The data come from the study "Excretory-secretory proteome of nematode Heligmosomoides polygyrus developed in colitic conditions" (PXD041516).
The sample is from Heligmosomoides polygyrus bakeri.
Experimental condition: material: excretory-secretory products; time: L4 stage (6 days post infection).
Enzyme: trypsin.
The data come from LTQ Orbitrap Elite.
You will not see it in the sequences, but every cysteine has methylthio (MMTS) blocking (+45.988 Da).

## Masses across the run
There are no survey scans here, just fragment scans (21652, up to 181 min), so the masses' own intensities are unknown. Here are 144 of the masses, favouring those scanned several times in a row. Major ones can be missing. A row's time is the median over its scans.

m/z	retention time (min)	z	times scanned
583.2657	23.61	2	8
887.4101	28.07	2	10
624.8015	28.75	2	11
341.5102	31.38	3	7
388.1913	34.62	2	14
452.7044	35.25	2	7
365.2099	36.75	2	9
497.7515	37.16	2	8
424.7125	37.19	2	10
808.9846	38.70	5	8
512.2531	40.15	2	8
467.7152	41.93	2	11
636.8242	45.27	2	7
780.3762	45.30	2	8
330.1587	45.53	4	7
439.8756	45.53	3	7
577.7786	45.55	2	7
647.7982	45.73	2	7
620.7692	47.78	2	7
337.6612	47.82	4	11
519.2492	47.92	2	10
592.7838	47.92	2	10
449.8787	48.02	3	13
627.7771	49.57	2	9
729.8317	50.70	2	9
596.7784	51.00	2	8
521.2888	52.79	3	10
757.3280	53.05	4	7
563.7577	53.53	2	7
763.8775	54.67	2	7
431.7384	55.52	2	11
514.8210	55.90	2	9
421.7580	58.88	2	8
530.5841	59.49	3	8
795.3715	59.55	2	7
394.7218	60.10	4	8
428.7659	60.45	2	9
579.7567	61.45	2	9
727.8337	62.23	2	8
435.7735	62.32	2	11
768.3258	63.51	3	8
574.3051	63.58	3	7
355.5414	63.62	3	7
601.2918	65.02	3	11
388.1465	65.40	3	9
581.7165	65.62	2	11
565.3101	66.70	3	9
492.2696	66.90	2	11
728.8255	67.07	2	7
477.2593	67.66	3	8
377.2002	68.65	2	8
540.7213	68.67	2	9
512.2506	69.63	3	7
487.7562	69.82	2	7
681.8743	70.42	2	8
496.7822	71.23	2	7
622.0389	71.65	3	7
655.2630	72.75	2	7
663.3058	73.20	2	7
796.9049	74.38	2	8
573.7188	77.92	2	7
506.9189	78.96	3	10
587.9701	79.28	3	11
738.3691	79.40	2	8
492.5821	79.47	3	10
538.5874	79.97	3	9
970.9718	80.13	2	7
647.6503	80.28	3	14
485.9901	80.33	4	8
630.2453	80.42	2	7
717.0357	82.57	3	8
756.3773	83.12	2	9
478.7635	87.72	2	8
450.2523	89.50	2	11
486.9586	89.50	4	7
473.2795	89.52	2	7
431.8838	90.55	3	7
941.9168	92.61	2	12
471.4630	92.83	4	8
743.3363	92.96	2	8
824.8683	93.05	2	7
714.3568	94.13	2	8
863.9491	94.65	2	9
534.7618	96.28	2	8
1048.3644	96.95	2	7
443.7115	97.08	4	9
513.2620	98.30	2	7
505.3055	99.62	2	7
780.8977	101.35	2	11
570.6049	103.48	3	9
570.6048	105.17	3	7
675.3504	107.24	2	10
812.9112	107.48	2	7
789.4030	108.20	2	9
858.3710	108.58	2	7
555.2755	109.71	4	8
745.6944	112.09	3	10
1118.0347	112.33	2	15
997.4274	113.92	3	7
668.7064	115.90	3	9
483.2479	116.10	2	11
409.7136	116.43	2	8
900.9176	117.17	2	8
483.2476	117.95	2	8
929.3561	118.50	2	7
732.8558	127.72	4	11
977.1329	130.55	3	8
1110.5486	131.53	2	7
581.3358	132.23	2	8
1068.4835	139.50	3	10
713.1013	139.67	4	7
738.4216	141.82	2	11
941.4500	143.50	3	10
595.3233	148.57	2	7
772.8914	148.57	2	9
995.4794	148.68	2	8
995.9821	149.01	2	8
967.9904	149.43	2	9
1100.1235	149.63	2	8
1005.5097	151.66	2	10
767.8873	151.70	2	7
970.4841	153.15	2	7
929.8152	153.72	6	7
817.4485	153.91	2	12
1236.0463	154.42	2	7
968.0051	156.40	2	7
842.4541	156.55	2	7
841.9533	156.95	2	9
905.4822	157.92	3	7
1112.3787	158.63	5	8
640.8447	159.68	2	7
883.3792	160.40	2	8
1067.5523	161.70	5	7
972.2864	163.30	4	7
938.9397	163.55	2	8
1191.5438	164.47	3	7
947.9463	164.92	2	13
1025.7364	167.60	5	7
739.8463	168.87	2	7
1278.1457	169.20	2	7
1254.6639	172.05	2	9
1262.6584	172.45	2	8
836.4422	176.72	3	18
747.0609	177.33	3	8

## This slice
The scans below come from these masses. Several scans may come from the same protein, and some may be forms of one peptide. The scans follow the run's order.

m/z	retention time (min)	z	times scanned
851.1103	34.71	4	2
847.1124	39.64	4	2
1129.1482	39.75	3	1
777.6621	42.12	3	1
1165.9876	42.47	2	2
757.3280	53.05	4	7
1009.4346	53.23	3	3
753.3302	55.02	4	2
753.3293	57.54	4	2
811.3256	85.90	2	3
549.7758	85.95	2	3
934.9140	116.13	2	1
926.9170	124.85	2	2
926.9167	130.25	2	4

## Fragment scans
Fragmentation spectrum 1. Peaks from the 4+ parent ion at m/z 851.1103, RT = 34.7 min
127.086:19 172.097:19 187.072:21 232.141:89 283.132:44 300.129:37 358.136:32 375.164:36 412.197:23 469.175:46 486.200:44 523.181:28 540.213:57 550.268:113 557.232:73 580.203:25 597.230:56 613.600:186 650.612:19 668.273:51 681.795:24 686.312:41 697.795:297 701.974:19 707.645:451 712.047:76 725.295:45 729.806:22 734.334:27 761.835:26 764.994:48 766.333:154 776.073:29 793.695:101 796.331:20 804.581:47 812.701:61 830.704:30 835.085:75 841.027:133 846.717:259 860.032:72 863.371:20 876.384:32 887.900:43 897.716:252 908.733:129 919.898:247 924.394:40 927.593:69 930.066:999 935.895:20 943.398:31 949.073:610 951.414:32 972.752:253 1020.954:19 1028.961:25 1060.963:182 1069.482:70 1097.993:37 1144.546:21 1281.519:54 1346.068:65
Match: GENGQAGPP[+15.9949]GPMGDPGQP[+15.9949]GHP[+15.9949]GM[+15.9949]DGRP[+15.9949]GAP[+15.9949]GQDGR - very low, 30%; or GENGQAGPPGPM[+15.9949]GDPGQP[+15.9949]GHP[+15.9949]GM[+15.9949]DGRP[+15.9949]GAP[+15.9949]GQDGR - very low, 5%
Localization is not certain.
Protein: Col_cuticle_N domain-containing protein (HPBE_LOCUS7894, A0A183FL14), if the peptide is right
Matched peaks for the leading candidate: 232.14 = y2 | 550.27 = y11++ | 766.33 = y15++ | 863.37 = y17++ | 919.90 = y18++ | 613.60 = y18+++ | 1060.96 = y21++ | 707.65 = y21+++ | 764.99 = y23+++ | 841.03 = y25+++ | 860.03 = y26+++ | 1346.07 = y27++ | 897.72 = y27+++ | 930.07 = y28+++ | 949.07 = y29+++ | 972.75 = y30+++ | 187.07 = b2 | 358.14 = b4 | 486.20 = b5 | 557.23 = b6 | 1281.52 = b14 | 935.90 = b20++ | 734.33 = y15-CH4SO++ | 887.90 = y18-CH4SO++ | 1028.96 = y21-CH4SO++ | 597.23 = b7-NH3 | 300.13 = internal NGQ

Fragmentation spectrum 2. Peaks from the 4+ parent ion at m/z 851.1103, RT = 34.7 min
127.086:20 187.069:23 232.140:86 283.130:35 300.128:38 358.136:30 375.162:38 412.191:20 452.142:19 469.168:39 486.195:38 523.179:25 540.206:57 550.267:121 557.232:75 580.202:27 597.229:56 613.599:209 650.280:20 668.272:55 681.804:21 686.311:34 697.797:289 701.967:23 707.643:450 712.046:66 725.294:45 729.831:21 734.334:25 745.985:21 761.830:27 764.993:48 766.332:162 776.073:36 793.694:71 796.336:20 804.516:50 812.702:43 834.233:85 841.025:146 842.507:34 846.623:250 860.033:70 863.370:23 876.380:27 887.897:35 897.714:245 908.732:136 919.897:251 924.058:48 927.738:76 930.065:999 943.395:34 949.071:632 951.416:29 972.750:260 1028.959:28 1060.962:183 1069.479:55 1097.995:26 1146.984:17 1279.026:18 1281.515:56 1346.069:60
Match: GENGQAGPP[+15.9949]GPMGDPGQP[+15.9949]GHP[+15.9949]GM[+15.9949]DGRP[+15.9949]GAP[+15.9949]GQDGR - low, 40%
Protein: Col_cuticle_N domain-containing protein (HPBE_LOCUS7894, A0A183FL14), if the peptide is right
Matched peaks: 232.14 = y2 | 550.27 = y11++ | 766.33 = y15++ | 863.37 = y17++ | 919.90 = y18++ | 613.60 = y18+++ | 1060.96 = y21++ | 707.64 = y21+++ | 745.99 = y22+++ | 1146.98 = y23++ | 764.99 = y23+++ | 841.03 = y25+++ | 860.03 = y26+++ | 1346.07 = y27++ | 897.71 = y27+++ | 930.07 = y28+++ | 949.07 = y29+++ | 972.75 = y30+++ | 187.07 = b2 | 358.14 = b4 | 486.20 = b5 | 557.23 = b6 | 1281.52 = b14 | 734.33 = y15-CH4SO++ | 887.90 = y18-CH4SO++ | 1028.96 = y21-CH4SO++ | 469.17 = b5-NH3 | 540.21 = b6-NH3 | 597.23 = b7-NH3 | 300.13 = internal NGQ

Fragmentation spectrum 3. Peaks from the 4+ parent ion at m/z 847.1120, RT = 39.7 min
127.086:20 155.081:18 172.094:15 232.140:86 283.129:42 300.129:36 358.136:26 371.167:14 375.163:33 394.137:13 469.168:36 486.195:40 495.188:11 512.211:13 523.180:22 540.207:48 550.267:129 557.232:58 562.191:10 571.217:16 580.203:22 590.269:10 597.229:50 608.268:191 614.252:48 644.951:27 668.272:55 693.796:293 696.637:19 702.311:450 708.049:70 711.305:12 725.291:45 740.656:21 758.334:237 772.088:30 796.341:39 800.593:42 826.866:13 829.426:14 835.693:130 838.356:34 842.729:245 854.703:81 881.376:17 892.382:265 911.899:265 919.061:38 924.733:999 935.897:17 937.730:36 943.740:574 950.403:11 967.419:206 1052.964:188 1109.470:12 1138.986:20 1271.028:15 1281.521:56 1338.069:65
Match: GENGQAGPP[+15.9949]GPMGDPGQP[+15.9949]GHP[+15.9949]GMDGRP[+15.9949]GAP[+15.9949]GQDGR - very low, 35%; or GENGQAGPP[+15.9949]GPMGDPGQP[+15.9949]GHPGM[+15.9949]DGRP[+15.9949]GAP[+15.9949]GQDGR - very low, 5%
Localization is not certain.
Protein: Col_cuticle_N domain-containing protein (HPBE_LOCUS7894, A0A183FL14), if the peptide is right
Matched peaks for the leading candidate: 232.14 = y2 | 550.27 = y11++ | 758.33 = y15++ | 826.87 = y16++ | 911.90 = y18++ | 608.27 = y18+++ | 1052.96 = y21++ | 702.31 = y21+++ | 740.66 = y22+++ | 1138.99 = y23++ | 835.69 = y25+++ | 854.70 = y26+++ | 1338.07 = y27++ | 892.38 = y27+++ | 924.73 = y28+++ | 943.74 = y29+++ | 967.42 = y30+++ | 772.09 = y32++++ | 800.59 = y33++++ | 358.14 = b4 | 486.20 = b5 | 557.23 = b6 | 614.25 = b7 | 711.31 = b8 | 881.38 = b10 | 1109.47 = b12 | 1281.52 = b14 | 935.90 = b20++ | 469.17 = b5-NH3 | 540.21 = b6-NH3 | 597.23 = b7-NH3 | 127.09 = internal GP-CO | 155.08 = internal GP | 300.13 = internal NGQ | 371.17 = internal NGQA | 571.22 = internal P[+15.9949]GPMGD | 590.27 = internal PGQP[+15.9949]GH

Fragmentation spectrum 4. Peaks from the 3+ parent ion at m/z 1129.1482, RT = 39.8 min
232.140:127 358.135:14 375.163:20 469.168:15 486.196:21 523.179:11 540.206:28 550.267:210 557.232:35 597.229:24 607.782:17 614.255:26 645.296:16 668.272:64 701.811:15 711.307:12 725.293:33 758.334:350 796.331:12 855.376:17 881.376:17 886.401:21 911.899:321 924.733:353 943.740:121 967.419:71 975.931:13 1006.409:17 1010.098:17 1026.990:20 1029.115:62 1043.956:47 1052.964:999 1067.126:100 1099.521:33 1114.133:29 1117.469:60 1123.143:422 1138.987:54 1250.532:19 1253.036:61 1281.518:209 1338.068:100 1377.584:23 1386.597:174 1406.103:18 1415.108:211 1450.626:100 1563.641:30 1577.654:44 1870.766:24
Match: GENGQAGPP[+15.9949]GPMGDPGQP[+15.9949]GHP[+15.9949]GMDGRP[+15.9949]GAP[+15.9949]GQDGR - medium, 70%
Protein: Col_cuticle_N domain-containing protein (HPBE_LOCUS7894, A0A183FL14), if the peptide is right
Matched peaks: 232.14 = y2 | 645.30 = y6 | 886.40 = y9 | 1099.52 = y11 | 550.27 = y11++ | 607.78 = y12++ | 701.81 = y14++ | 758.33 = y15++ | 855.38 = y17++ | 911.90 = y18++ | 975.93 = y19++ | 1052.96 = y21++ | 1138.99 = y23++ | 1253.04 = y25++ | 1338.07 = y27++ | 1386.60 = y28++ | 1415.11 = y29++ | 1450.63 = y30++ | 1029.12 = y32+++ | 1067.13 = y33+++ | 358.14 = b4 | 486.20 = b5 | 557.23 = b6 | 614.26 = b7 | 711.31 = b8 | 881.38 = b10 | 1281.52 = b14 | 1563.64 = b17 | 1870.77 = b20 | 1250.53 = b26++ | 1577.65 = b33++ | 967.42 = y19-NH3++ | 1043.96 = y21-H2O++ | 1377.58 = y28-H2O++ | 1406.10 = y29-H2O++ | 469.17 = b5-NH3 | 540.21 = b6-NH3 | 597.23 = b7-NH3 | 1123.14 = precursor-H2O+++

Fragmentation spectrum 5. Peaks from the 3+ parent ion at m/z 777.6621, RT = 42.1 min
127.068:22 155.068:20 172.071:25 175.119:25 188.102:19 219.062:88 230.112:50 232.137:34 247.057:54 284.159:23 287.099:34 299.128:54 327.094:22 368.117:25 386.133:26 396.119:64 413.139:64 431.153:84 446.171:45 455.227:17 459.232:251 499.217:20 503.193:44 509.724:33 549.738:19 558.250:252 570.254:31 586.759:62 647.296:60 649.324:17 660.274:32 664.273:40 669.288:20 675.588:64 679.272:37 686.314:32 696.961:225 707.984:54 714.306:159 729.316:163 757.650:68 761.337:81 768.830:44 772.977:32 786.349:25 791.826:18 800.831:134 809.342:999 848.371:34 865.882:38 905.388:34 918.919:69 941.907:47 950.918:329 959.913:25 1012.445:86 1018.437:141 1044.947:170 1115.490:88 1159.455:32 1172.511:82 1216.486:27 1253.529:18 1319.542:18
Match: GNDGSP[+15.9949]GLP[+15.9949]GQM[+15.9949]GPP[+15.9949]GSNGMP[+15.9949]GNR - medium, 75%
Protein: Col_cuticle_N domain-containing protein (HPBE_LOCUS7894, A0A183FL14), if the peptide is right
Matched peaks: 175.12 = y1 | 459.23 = y4 | 647.30 = y6 | 761.34 = y7 | 848.37 = y8 | 905.39 = y9 | 1018.44 = y10 | 509.72 = y10++ | 1115.49 = y11 | 558.25 = y11++ | 1172.51 = y12 | 586.76 = y12++ | 1319.54 = y13 | 660.27 = y13++ | 809.34 = y16++ | 865.88 = y17++ | 950.92 = y19++ | 172.07 = b2 | 287.10 = b3 | 431.15 = b5 | 714.31 = b8 | 1216.49 = b13 | 549.74 = y11-NH3++ | 800.83 = y16-NH3++ | 918.92 = y19-CH4SO++ | 941.91 = y19-H2O++ | 327.09 = b4-NH3 | 413.14 = b5-H2O | 686.31 = a8 | 284.16 = internal P[+15.9949]GL | 446.17 = internal P[+15.9949]GQM[+15.9949] | 503.19 = internal P[+15.9949]GQM[+15.9949]G

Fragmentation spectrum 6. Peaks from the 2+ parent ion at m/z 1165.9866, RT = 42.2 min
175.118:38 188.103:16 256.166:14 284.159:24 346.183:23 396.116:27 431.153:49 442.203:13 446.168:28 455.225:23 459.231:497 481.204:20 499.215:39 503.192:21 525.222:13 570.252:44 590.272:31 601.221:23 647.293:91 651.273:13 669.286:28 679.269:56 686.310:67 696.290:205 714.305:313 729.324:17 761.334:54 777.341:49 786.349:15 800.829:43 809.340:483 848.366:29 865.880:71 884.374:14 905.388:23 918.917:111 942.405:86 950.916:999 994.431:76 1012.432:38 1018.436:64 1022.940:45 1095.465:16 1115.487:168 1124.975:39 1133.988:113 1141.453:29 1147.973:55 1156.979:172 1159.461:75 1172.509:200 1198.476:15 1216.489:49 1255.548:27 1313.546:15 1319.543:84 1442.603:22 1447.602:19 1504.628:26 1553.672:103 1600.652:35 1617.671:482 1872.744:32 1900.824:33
Match: GNDGSP[+15.9949]GLP[+15.9949]GQM[+15.9949]GPP[+15.9949]GSNGMP[+15.9949]GNR - medium, 75%
Protein: Col_cuticle_N domain-containing protein (HPBE_LOCUS7894, A0A183FL14), if the peptide is right
Matched peaks: 175.12 = y1 | 346.18 = y3 | 459.23 = y4 | 590.27 = y5 | 647.29 = y6 | 761.33 = y7 | 848.37 = y8 | 905.39 = y9 | 1018.44 = y10 | 1115.49 = y11 | 1172.51 = y12 | 1319.54 = y13 | 1447.60 = y14 | 1504.63 = y15 | 1617.67 = y16 | 809.34 = y16++ | 865.88 = y17++ | 1900.82 = y19 | 950.92 = y19++ | 994.43 = y20++ | 1022.94 = y21++ | 431.15 = b5 | 601.22 = b7 | 714.31 = b8 | 884.37 = b10 | 1012.43 = b11 | 1159.46 = b12 | 1216.49 = b13 | 1313.55 = b14 | 1872.74 = b20 | 442.20 = y4-NH3 | 1255.55 = y13-CH4SO | 651.27 = y13-H2O++ | 1553.67 = y16-CH4SO | 1600.65 = y16-NH3 | 777.34 = y16-CH4SO++ | 800.83 = y16-NH3++ | 918.92 = y19-CH4SO++ | 942.41 = y19-NH3++ | 696.29 = b8-H2O | 1095.47 = b12-CH4SO | 1141.45 = b12-H2O | 1198.48 = b13-H2O | 686.31 = a8 | 1133.99 = precursor-CH4SO++ | 1156.98 = precursor-H2O++ | 284.16 = internal P[+15.9949]GL | 446.17 = internal P[+15.9949]GQM[+15.9949] | 503.19 = internal P[+15.9949]GQM[+15.9949]G

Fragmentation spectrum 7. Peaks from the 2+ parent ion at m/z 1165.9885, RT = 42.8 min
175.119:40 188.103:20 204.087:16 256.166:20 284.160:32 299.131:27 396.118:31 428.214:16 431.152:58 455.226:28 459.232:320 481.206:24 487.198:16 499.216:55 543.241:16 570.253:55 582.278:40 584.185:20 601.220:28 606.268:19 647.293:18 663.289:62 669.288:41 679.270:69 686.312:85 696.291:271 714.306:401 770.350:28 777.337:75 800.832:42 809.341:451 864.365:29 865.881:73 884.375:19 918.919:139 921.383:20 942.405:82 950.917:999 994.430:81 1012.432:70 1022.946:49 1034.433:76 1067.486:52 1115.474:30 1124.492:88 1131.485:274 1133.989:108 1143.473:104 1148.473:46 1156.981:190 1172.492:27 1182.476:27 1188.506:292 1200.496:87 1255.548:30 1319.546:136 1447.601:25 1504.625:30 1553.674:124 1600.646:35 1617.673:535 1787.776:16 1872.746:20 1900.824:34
Match: GNDGSP[+15.9949]GLP[+15.9949]GQMGPP[+15.9949]GSNGM[+15.9949]P[+15.9949]GNR - medium, 75%
Protein: Col_cuticle_N domain-containing protein (HPBE_LOCUS7894, A0A183FL14), if the peptide is right
Matched peaks: 175.12 = y1 | 459.23 = y4 | 606.27 = y5 | 663.29 = y6 | 777.34 = y7 | 864.37 = y8 | 921.38 = y9 | 1034.43 = y10 | 1131.49 = y11 | 1188.51 = y12 | 1319.55 = y13 | 1447.60 = y14 | 1504.63 = y15 | 1617.67 = y16 | 809.34 = y16++ | 865.88 = y17++ | 1787.78 = y18 | 1900.82 = y19 | 950.92 = y19++ | 994.43 = y20++ | 1022.95 = y21++ | 431.15 = b5 | 601.22 = b7 | 714.31 = b8 | 884.38 = b10 | 1012.43 = b11 | 1143.47 = b12 | 1200.50 = b13 | 1872.75 = b20 | 1067.49 = y11-CH4SO | 1255.55 = y13-CH4SO | 1553.67 = y16-CH4SO | 1600.65 = y16-NH3 | 800.83 = y16-NH3++ | 918.92 = y19-CH4SO++ | 942.41 = y19-NH3++ | 696.29 = b8-H2O | 1182.48 = b13-H2O | 686.31 = a8 | 1115.47 = a12 | 1172.49 = a13 | 1133.99 = precursor-CH4SO++ | 1156.98 = precursor-H2O++ | 284.16 = internal P[+15.9949]GL | 487.20 = internal P[+15.9949]GQMG

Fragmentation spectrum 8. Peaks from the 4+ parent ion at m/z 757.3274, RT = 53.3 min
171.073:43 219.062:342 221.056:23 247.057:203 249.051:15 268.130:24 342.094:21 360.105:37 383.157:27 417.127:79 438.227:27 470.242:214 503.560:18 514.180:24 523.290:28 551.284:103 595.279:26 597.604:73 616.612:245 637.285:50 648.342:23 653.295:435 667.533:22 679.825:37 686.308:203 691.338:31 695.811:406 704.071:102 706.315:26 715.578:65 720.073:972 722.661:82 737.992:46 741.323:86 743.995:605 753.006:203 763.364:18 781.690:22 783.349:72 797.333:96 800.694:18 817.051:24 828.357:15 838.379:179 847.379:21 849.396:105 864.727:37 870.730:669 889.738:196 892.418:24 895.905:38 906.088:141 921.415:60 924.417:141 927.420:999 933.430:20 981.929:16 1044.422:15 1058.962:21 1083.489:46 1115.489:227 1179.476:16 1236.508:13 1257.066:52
Match: CPP[+15.9949]GPP[+15.9949]GLP[+15.9949]GPDGPQGHP[+15.9949]GM[+15.9949]DGRP[+15.9949]GNP[+15.9949]GPR - medium, 65%
Protein: Col_cuticle_N domain-containing protein (HPBE_LOCUS7894, A0A183FL14), if the peptide is right
Matched peaks: 470.24 = y9++ | 686.31 = y13++ | 503.56 = y14+++ | 783.35 = y15++ | 847.38 = y16++ | 895.91 = y17++ | 597.60 = y17+++ | 924.42 = y18++ | 616.61 = y18+++ | 981.93 = y19++ | 1058.96 = y21++ | 706.32 = y21+++ | 1115.49 = y22++ | 744.00 = y22+++ | 781.69 = y23+++ | 800.69 = y24+++ | 1257.07 = y25++ | 838.38 = y25+++ | 870.73 = y26+++ | 889.74 = y27+++ | 927.42 = y28+++ | 247.06 = b2 | 360.11 = b3 | 417.13 = b4 | 514.18 = b5 | 797.33 = b8 | 1179.48 = b12 | 1236.51 = b13 | 828.36 = b17++ | 1044.42 = b21++ | 892.42 = y18-CH4SO++ | 1083.49 = y22-CH4SO++ | 342.09 = b3-H2O | 219.06 = a2 | 268.13 = internal PP[+15.9949]G | 383.16 = internal P[+15.9949]GPD | 551.28 = internal P[+15.9949]GPP[+15.9949]GL

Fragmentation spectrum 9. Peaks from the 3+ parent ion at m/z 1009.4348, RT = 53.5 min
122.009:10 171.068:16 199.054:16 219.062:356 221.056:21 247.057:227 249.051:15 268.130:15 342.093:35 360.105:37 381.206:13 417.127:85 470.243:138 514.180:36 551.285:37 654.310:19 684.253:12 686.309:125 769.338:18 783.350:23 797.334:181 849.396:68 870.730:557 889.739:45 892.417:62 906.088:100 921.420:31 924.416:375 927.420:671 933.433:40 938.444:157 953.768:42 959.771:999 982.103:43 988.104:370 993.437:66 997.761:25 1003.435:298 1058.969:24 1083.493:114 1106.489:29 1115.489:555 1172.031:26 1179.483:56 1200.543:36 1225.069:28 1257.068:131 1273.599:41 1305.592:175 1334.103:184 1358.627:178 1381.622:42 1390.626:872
Match: CPP[+15.9949]GPP[+15.9949]GLP[+15.9949]GPDGPQGHP[+15.9949]GM[+15.9949]DGRP[+15.9949]GNP[+15.9949]GPR - very low, 30%
Protein: Col_cuticle_N domain-containing protein (HPBE_LOCUS7894, A0A183FL14), if the peptide is right
Matched peaks: 470.24 = y9++ | 686.31 = y13++ | 783.35 = y15++ | 924.42 = y18++ | 1058.97 = y21++ | 1115.49 = y22++ | 1172.03 = y23++ | 1200.54 = y24++ | 1257.07 = y25++ | 1305.59 = y26++ | 1334.10 = y27++ | 889.74 = y27+++ | 1390.63 = y28++ | 927.42 = y28+++ | 959.77 = y29+++ | 247.06 = b2 | 360.11 = b3 | 417.13 = b4 | 514.18 = b5 | 684.25 = b7 | 797.33 = b8 | 1179.48 = b12 | 654.31 = y13-CH4SO++ | 892.42 = y18-CH4SO++ | 1083.49 = y22-CH4SO++ | 1106.49 = y22-H2O++ | 1225.07 = y25-CH4SO++ | 1273.60 = y26-CH4SO++ | 1358.63 = y28-CH4SO++ | 1381.62 = y28-H2O++ | 342.09 = b3-H2O | 122.01 = a1 | 219.06 = a2 | 769.34 = a8 | 988.10 = precursor-CH4SO+++ | 1003.44 = precursor-H2O+++ | 268.13 = internal PP[+15.9949]G | 551.29 = internal P[+15.9949]GPP[+15.9949]GL

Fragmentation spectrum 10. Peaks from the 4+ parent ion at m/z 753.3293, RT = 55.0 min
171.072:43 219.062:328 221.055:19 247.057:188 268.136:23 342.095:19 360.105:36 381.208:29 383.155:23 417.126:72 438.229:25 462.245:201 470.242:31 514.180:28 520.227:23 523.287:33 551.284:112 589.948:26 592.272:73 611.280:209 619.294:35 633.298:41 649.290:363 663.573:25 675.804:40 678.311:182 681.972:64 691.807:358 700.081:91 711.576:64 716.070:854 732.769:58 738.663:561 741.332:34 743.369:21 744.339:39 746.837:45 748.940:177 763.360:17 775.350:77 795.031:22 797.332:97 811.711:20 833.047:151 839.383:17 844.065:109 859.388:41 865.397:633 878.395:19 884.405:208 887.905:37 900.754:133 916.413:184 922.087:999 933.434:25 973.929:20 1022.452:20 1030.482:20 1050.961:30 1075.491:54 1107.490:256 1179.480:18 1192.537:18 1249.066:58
Match: CPP[+15.9949]GPP[+15.9949]GLP[+15.9949]GPDGPQGHP[+15.9949]GMDGRP[+15.9949]GNP[+15.9949]GPR - very low, 35%; or CPP[+15.9949]GPP[+15.9949]GLP[+15.9949]GPDGPQGHP[+15.9949]GM[+15.9949]DGRP[+15.9949]GNPGPR - very low, 15%; or CPP[+15.9949]GPP[+15.9949]GLP[+15.9949]GPDGPQGHP[+15.9949]GM[+15.9949]DGRPGNP[+15.9949]GPR - very low, 15%; or CPP[+15.9949]GPP[+15.9949]GLP[+15.9949]GPDGPQGHPGM[+15.9949]DGRP[+15.9949]GNP[+15.9949]GPR - very low, 5%
Localization is not certain.
Protein: Col_cuticle_N domain-containing protein (HPBE_LOCUS7894, A0A183FL14), if the peptide is right
Matched peaks for the leading candidate: 470.24 = y9++ | 678.31 = y13++ | 746.84 = y14++ | 775.35 = y15++ | 839.38 = y16++ | 887.91 = y17++ | 592.27 = y17+++ | 916.41 = y18++ | 611.28 = y18+++ | 973.93 = y19++ | 1022.45 = y20++ | 681.97 = y20+++ | 1050.96 = y21++ | 1107.49 = y22++ | 738.66 = y22+++ | 1192.54 = y24++ | 1249.07 = y25++ | 833.05 = y25+++ | 865.40 = y26+++ | 884.41 = y27+++ | 922.09 = y28+++ | 247.06 = b2 | 360.11 = b3 | 417.13 = b4 | 514.18 = b5 | 797.33 = b8 | 1179.48 = b12 | 342.10 = b3-H2O | 219.06 = a2 | 383.16 = internal P[+15.9949]GPD | 551.28 = internal P[+15.9949]GPP[+15.9949]GL

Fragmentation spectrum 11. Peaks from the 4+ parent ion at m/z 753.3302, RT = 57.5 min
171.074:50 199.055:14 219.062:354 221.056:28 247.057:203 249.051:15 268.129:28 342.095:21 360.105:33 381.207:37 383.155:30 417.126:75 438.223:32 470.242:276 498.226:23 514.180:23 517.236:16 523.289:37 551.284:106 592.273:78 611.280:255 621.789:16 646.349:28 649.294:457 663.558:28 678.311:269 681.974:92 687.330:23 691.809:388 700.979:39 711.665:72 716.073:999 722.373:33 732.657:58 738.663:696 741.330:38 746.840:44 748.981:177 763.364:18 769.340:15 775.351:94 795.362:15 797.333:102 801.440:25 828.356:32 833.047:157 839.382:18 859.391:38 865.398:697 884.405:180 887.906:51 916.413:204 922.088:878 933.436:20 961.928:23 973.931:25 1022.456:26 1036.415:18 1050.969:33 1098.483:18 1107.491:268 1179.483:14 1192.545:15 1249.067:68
Match: CPP[+15.9949]GPP[+15.9949]GLP[+15.9949]GPDGPQGHP[+15.9949]GMDGRP[+15.9949]GNP[+15.9949]GPR - medium, 65%
Protein: Col_cuticle_N domain-containing protein (HPBE_LOCUS7894, A0A183FL14), if the peptide is right
Matched peaks: 470.24 = y9++ | 621.79 = y12++ | 678.31 = y13++ | 746.84 = y14++ | 498.23 = y14+++ | 775.35 = y15++ | 517.24 = y15+++ | 839.38 = y16++ | 887.91 = y17++ | 592.27 = y17+++ | 916.41 = y18++ | 611.28 = y18+++ | 973.93 = y19++ | 1022.46 = y20++ | 681.97 = y20+++ | 1050.97 = y21++ | 700.98 = y21+++ | 1107.49 = y22++ | 738.66 = y22+++ | 1192.55 = y24++ | 795.36 = y24+++ | 1249.07 = y25++ | 833.05 = y25+++ | 865.40 = y26+++ | 884.41 = y27+++ | 663.56 = y27++++ | 922.09 = y28+++ | 247.06 = b2 | 360.11 = b3 | 417.13 = b4 | 514.18 = b5 | 797.33 = b8 | 1179.48 = b12 | 828.36 = b17++ | 1036.42 = b21++ | 1098.48 = y22-H2O++ | 342.10 = b3-H2O | 219.06 = a2 | 769.34 = a8 | 268.13 = internal PP[+15.9949]G | 383.16 = internal P[+15.9949]GPD | 551.28 = internal P[+15.9949]GPP[+15.9949]GL

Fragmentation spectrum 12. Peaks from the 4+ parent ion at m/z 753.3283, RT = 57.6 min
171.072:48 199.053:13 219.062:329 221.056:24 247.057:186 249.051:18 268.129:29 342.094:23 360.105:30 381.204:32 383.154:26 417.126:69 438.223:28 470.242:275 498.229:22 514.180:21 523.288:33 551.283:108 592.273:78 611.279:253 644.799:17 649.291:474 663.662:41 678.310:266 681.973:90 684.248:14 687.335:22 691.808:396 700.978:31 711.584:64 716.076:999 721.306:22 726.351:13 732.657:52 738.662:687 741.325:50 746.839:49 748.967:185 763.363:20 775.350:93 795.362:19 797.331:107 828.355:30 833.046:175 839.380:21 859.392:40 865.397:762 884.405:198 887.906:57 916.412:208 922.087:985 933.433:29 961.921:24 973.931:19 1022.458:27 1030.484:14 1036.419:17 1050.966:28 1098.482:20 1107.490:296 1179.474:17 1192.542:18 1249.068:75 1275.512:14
Match: CPP[+15.9949]GPP[+15.9949]GLP[+15.9949]GPDGPQGHP[+15.9949]GMDGRP[+15.9949]GNP[+15.9949]GPR - low, 55%; or CPP[+15.9949]GPP[+15.9949]GLP[+15.9949]GPDGPQGHPGM[+15.9949]DGRP[+15.9949]GNP[+15.9949]GPR - very low, 10%
Localization is not certain.
Protein: Col_cuticle_N domain-containing protein (HPBE_LOCUS7894, A0A183FL14), if the peptide is right
Matched peaks for the leading candidate: 726.35 = y7 | 470.24 = y9++ | 678.31 = y13++ | 746.84 = y14++ | 498.23 = y14+++ | 775.35 = y15++ | 839.38 = y16++ | 887.91 = y17++ | 592.27 = y17+++ | 916.41 = y18++ | 611.28 = y18+++ | 973.93 = y19++ | 1022.46 = y20++ | 681.97 = y20+++ | 1050.97 = y21++ | 700.98 = y21+++ | 1107.49 = y22++ | 738.66 = y22+++ | 1192.54 = y24++ | 795.36 = y24+++ | 1249.07 = y25++ | 833.05 = y25+++ | 865.40 = y26+++ | 884.41 = y27+++ | 922.09 = y28+++ | 716.08 = y29++++ | 247.06 = b2 | 360.11 = b3 | 417.13 = b4 | 514.18 = b5 | 684.25 = b7 | 797.33 = b8 | 1179.47 = b12 | 828.36 = b17++ | 1036.42 = b21++ | 1098.48 = y22-H2O++ | 342.09 = b3-H2O | 219.06 = a2 | 268.13 = internal PP[+15.9949]G | 383.15 = internal P[+15.9949]GPD | 551.28 = internal P[+15.9949]GPP[+15.9949]GL

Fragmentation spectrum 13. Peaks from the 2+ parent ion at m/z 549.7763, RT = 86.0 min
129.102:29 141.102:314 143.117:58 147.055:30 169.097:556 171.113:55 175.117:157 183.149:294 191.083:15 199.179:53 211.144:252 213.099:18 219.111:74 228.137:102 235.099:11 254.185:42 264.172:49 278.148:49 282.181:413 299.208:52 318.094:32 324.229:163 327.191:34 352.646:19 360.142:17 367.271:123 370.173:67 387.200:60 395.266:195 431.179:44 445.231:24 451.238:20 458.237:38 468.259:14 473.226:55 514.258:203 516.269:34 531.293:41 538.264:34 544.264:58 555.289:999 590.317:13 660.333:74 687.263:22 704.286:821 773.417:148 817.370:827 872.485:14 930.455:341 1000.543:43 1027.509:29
Match: APILCPAPDR - high, 99%
Protein: Col_cuticle_N domain-containing protein (HPBE_LOCUS7894, A0A183FL14)
Matched peaks: 175.12 = y1 | 387.20 = y3 | 458.24 = y4 | 555.29 = y5 | 278.15 = y5++ | 704.29 = y6 | 352.65 = y6++ | 817.37 = y7 | 930.46 = y8 | 1027.51 = y9 | 514.26 = y9++ | 169.10 = b2 | 282.18 = b3 | 395.27 = b4 | 544.26 = b5 | 370.17 = y3-NH3 | 538.26 = y5-NH3 | 687.26 = y6-NH3 | 264.17 = b3-H2O | 141.10 = a2 | 254.19 = a3 | 367.27 = a4 | 516.27 = a5 | 183.15 = internal PI-CO | 211.14 = internal PI | 318.09 = internal CPA | 324.23 = internal PIL | 360.14 = internal LCP | 431.18 = internal LCPA | 473.23 = internal PILC

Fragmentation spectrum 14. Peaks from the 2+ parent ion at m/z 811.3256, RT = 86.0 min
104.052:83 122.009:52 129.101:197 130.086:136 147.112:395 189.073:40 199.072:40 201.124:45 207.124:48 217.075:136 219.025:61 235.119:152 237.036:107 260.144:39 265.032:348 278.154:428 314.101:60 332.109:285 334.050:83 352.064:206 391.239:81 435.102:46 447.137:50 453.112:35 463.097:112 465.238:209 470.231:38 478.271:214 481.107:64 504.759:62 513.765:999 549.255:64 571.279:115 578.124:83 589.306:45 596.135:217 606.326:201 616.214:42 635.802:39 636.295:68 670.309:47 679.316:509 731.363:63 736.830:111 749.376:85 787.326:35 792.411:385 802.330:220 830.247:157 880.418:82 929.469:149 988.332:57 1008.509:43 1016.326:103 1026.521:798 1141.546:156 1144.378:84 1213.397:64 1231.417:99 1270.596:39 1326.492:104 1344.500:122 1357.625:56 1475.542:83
Match: none found

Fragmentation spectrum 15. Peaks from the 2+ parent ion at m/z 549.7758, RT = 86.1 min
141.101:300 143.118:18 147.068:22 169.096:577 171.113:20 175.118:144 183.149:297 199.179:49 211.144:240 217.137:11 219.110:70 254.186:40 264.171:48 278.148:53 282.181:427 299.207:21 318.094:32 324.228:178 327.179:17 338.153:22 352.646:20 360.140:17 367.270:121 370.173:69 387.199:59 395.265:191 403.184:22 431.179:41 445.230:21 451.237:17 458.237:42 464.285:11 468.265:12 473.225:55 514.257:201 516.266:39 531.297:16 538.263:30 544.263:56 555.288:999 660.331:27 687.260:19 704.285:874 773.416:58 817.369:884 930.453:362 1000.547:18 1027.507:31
The same precursor as scan 13 and at about the same time. Shared peaks include scan 13's y5, y5++, y6, y6++, y7, y8, y9 and y9++.
Match: APILCPAPDR - high, 99%
Protein: Col_cuticle_N domain-containing protein (HPBE_LOCUS7894, A0A183FL14)
Matched peaks: 175.12 = y1 | 387.20 = y3 | 458.24 = y4 | 555.29 = y5 | 278.15 = y5++ | 704.29 = y6 | 352.65 = y6++ | 817.37 = y7 | 930.45 = y8 | 1027.51 = y9 | 514.26 = y9++ | 169.10 = b2 | 282.18 = b3 | 395.27 = b4 | 544.26 = b5 | 370.17 = y3-NH3 | 538.26 = y5-NH3 | 687.26 = y6-NH3 | 264.17 = b3-H2O | 141.10 = a2 | 254.19 = a3 | 367.27 = a4 | 516.27 = a5 | 183.15 = internal PI-CO | 211.14 = internal PI | 318.09 = internal CPA | 324.23 = internal PIL | 360.14 = internal LCP | 431.18 = internal LCPA | 473.23 = internal PILC

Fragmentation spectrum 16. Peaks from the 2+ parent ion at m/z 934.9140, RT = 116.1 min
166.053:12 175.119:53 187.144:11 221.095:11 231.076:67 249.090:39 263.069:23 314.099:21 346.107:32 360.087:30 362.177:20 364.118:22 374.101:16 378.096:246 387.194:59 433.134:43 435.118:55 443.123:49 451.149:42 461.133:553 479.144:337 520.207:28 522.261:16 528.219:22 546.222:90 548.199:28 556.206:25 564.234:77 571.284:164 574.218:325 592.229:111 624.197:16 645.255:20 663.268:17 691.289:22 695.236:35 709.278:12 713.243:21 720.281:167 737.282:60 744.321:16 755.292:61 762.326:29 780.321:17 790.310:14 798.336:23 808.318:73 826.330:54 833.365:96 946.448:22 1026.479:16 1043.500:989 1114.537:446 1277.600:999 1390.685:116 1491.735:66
Match: DDM[+15.9949]TIYAPILCP[+15.9949]APDR - medium, 70%
Protein: Col_cuticle_N domain-containing protein (HPBE_LOCUS7894, A0A183FL14), if the peptide is right
Matched peaks: 175.12 = y1 | 571.28 = y5 | 720.28 = y6 | 833.37 = y7 | 946.45 = y8 | 1043.50 = y9 | 1114.54 = y10 | 1277.60 = y11 | 1390.69 = y12 | 1491.74 = y13 | 378.10 = b3 | 479.14 = b4 | 592.23 = b5 | 755.29 = b6 | 826.33 = b7 | 1026.48 = y9-NH3 | 314.10 = b3-CH4SO | 360.09 = b3-H2O | 461.13 = b4-H2O | 574.22 = b5-H2O | 691.29 = b6-CH4SO | 737.28 = b6-H2O | 762.33 = b7-CH4SO | 808.32 = b7-H2O | 451.15 = a4 | 564.23 = a5 | 798.34 = a7 | 221.10 = internal M[+15.9949]T-CO | 249.09 = internal M[+15.9949]T | 263.07 = internal DM[+15.9949] | 346.11 = internal DM[+15.9949]T-H2O | 362.18 = internal M[+15.9949]TI | 364.12 = internal DM[+15.9949]T

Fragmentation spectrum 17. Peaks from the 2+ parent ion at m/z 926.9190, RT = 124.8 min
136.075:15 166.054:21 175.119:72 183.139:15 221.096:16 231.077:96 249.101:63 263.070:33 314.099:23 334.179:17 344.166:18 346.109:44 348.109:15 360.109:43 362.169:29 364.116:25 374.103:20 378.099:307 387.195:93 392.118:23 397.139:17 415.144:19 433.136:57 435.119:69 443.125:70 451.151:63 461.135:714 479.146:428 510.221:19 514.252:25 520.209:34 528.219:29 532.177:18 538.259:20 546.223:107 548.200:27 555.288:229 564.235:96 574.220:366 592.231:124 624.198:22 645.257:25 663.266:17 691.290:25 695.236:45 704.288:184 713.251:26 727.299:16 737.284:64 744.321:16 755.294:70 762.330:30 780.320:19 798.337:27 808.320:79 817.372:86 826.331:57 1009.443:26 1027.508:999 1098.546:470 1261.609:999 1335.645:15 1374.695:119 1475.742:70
Against scan 13, this peptide measures about 754.29 Da heavier. The peaks in common include that scan's y1, y5, y6, y7 and y9.
Match: DDM[+15.9949]TIYAPILCPAPDR - high, 99%
Protein: Col_cuticle_N domain-containing protein (HPBE_LOCUS7894, A0A183FL14)
Matched peaks: 175.12 = y1 | 555.29 = y5 | 704.29 = y6 | 817.37 = y7 | 1027.51 = y9 | 1098.55 = y10 | 1261.61 = y11 | 1374.70 = y12 | 1475.74 = y13 | 378.10 = b3 | 479.15 = b4 | 592.23 = b5 | 755.29 = b6 | 826.33 = b7 | 538.26 = y5-NH3 | 314.10 = b3-CH4SO | 415.14 = b4-CH4SO | 461.14 = b4-H2O | 574.22 = b5-H2O | 691.29 = b6-CH4SO | 737.28 = b6-H2O | 762.33 = b7-CH4SO | 808.32 = b7-H2O | 451.15 = a4 | 564.24 = a5 | 727.30 = a6 | 798.34 = a7 | 263.07 = internal DM[+15.9949] | 346.11 = internal DM[+15.9949]T-H2O | 364.12 = internal DM[+15.9949]T | 136.08 = immonium Y

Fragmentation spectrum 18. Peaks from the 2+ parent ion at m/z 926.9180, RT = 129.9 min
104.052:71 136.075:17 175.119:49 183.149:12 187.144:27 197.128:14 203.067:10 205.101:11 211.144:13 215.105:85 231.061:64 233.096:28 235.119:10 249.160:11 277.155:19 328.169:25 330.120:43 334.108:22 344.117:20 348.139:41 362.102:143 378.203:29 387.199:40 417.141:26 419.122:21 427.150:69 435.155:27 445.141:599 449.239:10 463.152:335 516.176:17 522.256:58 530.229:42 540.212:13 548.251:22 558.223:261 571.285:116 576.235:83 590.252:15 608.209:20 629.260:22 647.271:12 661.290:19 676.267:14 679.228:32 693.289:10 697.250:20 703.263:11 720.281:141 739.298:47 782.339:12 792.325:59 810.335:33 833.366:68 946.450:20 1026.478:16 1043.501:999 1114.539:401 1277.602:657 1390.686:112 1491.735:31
Match: DDMTIYAPILCP[+15.9949]APDR - medium, 70%
Protein: Col_cuticle_N domain-containing protein (HPBE_LOCUS7894, A0A183FL14), if the peptide is right
Matched peaks: 175.12 = y1 | 387.20 = y3 | 571.29 = y5 | 720.28 = y6 | 833.37 = y7 | 946.45 = y8 | 1043.50 = y9 | 522.26 = y9++ | 1114.54 = y10 | 1277.60 = y11 | 1390.69 = y12 | 1491.74 = y13 | 231.06 = b2 | 362.10 = b3 | 463.15 = b4 | 576.24 = b5 | 739.30 = b6 | 810.34 = b7 | 1026.48 = y9-NH3 | 445.14 = b4-H2O | 558.22 = b5-H2O | 792.33 = b7-H2O | 203.07 = a2 | 334.11 = a3 | 435.16 = a4 | 782.34 = a7 | 183.15 = internal PI-CO | 205.10 = internal MT-CO | 211.14 = internal PI | 233.10 = internal MT | 249.16 = internal IY-CO | 277.16 = internal IY | 378.20 = internal TIY | 449.24 = internal TIYA | 104.05 = immonium M | 136.08 = immonium Y

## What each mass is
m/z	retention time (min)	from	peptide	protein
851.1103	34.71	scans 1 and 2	GENGQAGPP[+15.9949]GPMGDPGQP[+15.9949]GHP[+15.9949]GM[+15.9949]DGRP[+15.9949]GAP[+15.9949]GQDGR (only a guess)	Col_cuticle_N domain-containing protein (A0A183FL14), if the peptide is right
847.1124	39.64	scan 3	GENGQAGPP[+15.9949]GPMGDPGQP[+15.9949]GHP[+15.9949]GMDGRP[+15.9949]GAP[+15.9949]GQDGR (only a guess)	Col_cuticle_N domain-containing protein (A0A183FL14), if the peptide is right
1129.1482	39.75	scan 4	GENGQAGPP[+15.9949]GPMGDPGQP[+15.9949]GHP[+15.9949]GMDGRP[+15.9949]GAP[+15.9949]GQDGR (uncertain)	Col_cuticle_N domain-containing protein (A0A183FL14), if the peptide is right
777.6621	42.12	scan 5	GNDGSP[+15.9949]GLP[+15.9949]GQM[+15.9949]GPP[+15.9949]GSNGMP[+15.9949]GNR (uncertain)	Col_cuticle_N domain-containing protein (A0A183FL14), if the peptide is right
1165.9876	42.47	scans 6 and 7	GNDGSP[+15.9949]GLP[+15.9949]GQMGPP[+15.9949]GSNGM[+15.9949]P[+15.9949]GNR (uncertain)	Col_cuticle_N domain-containing protein (A0A183FL14), if the peptide is right
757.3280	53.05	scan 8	CPP[+15.9949]GPP[+15.9949]GLP[+15.9949]GPDGPQGHP[+15.9949]GM[+15.9949]DGRP[+15.9949]GNP[+15.9949]GPR (uncertain)	Col_cuticle_N domain-containing protein (A0A183FL14), if the peptide is right
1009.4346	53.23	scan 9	CPP[+15.9949]GPP[+15.9949]GLP[+15.9949]GPDGPQGHP[+15.9949]GM[+15.9949]DGRP[+15.9949]GNP[+15.9949]GPR (only a guess)	Col_cuticle_N domain-containing protein (A0A183FL14), if the peptide is right
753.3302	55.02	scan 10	CPP[+15.9949]GPP[+15.9949]GLP[+15.9949]GPDGPQGHP[+15.9949]GMDGRP[+15.9949]GNP[+15.9949]GPR (only a guess)	Col_cuticle_N domain-containing protein (A0A183FL14), if the peptide is right
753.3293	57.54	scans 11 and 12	CPP[+15.9949]GPP[+15.9949]GLP[+15.9949]GPDGPQGHP[+15.9949]GMDGRP[+15.9949]GNP[+15.9949]GPR (uncertain)	Col_cuticle_N domain-containing protein (A0A183FL14), if the peptide is right
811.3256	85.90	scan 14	not assigned	-
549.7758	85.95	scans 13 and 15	APILCPAPDR	Col_cuticle_N domain-containing protein (A0A183FL14)
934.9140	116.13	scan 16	DDM[+15.9949]TIYAPILCP[+15.9949]APDR (uncertain)	Col_cuticle_N domain-containing protein (A0A183FL14), if the peptide is right
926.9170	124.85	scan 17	DDM[+15.9949]TIYAPILCPAPDR	Col_cuticle_N domain-containing protein (A0A183FL14)
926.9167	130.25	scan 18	DDMTIYAPILCP[+15.9949]APDR (uncertain)	Col_cuticle_N domain-containing protein (A0A183FL14), if the peptide is right

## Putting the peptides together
- Scans 13, 15 and 17: 2 peptides of Col_cuticle_N domain-containing protein (HPBE_LOCUS7894, A0A183FL14). These scans cover residues 127-142 of its 284 residues. Scans 1, 2, 3, 4, 5, 6, 7, 8, 9, 10, 11, 12, 16 and 18 may belong here too.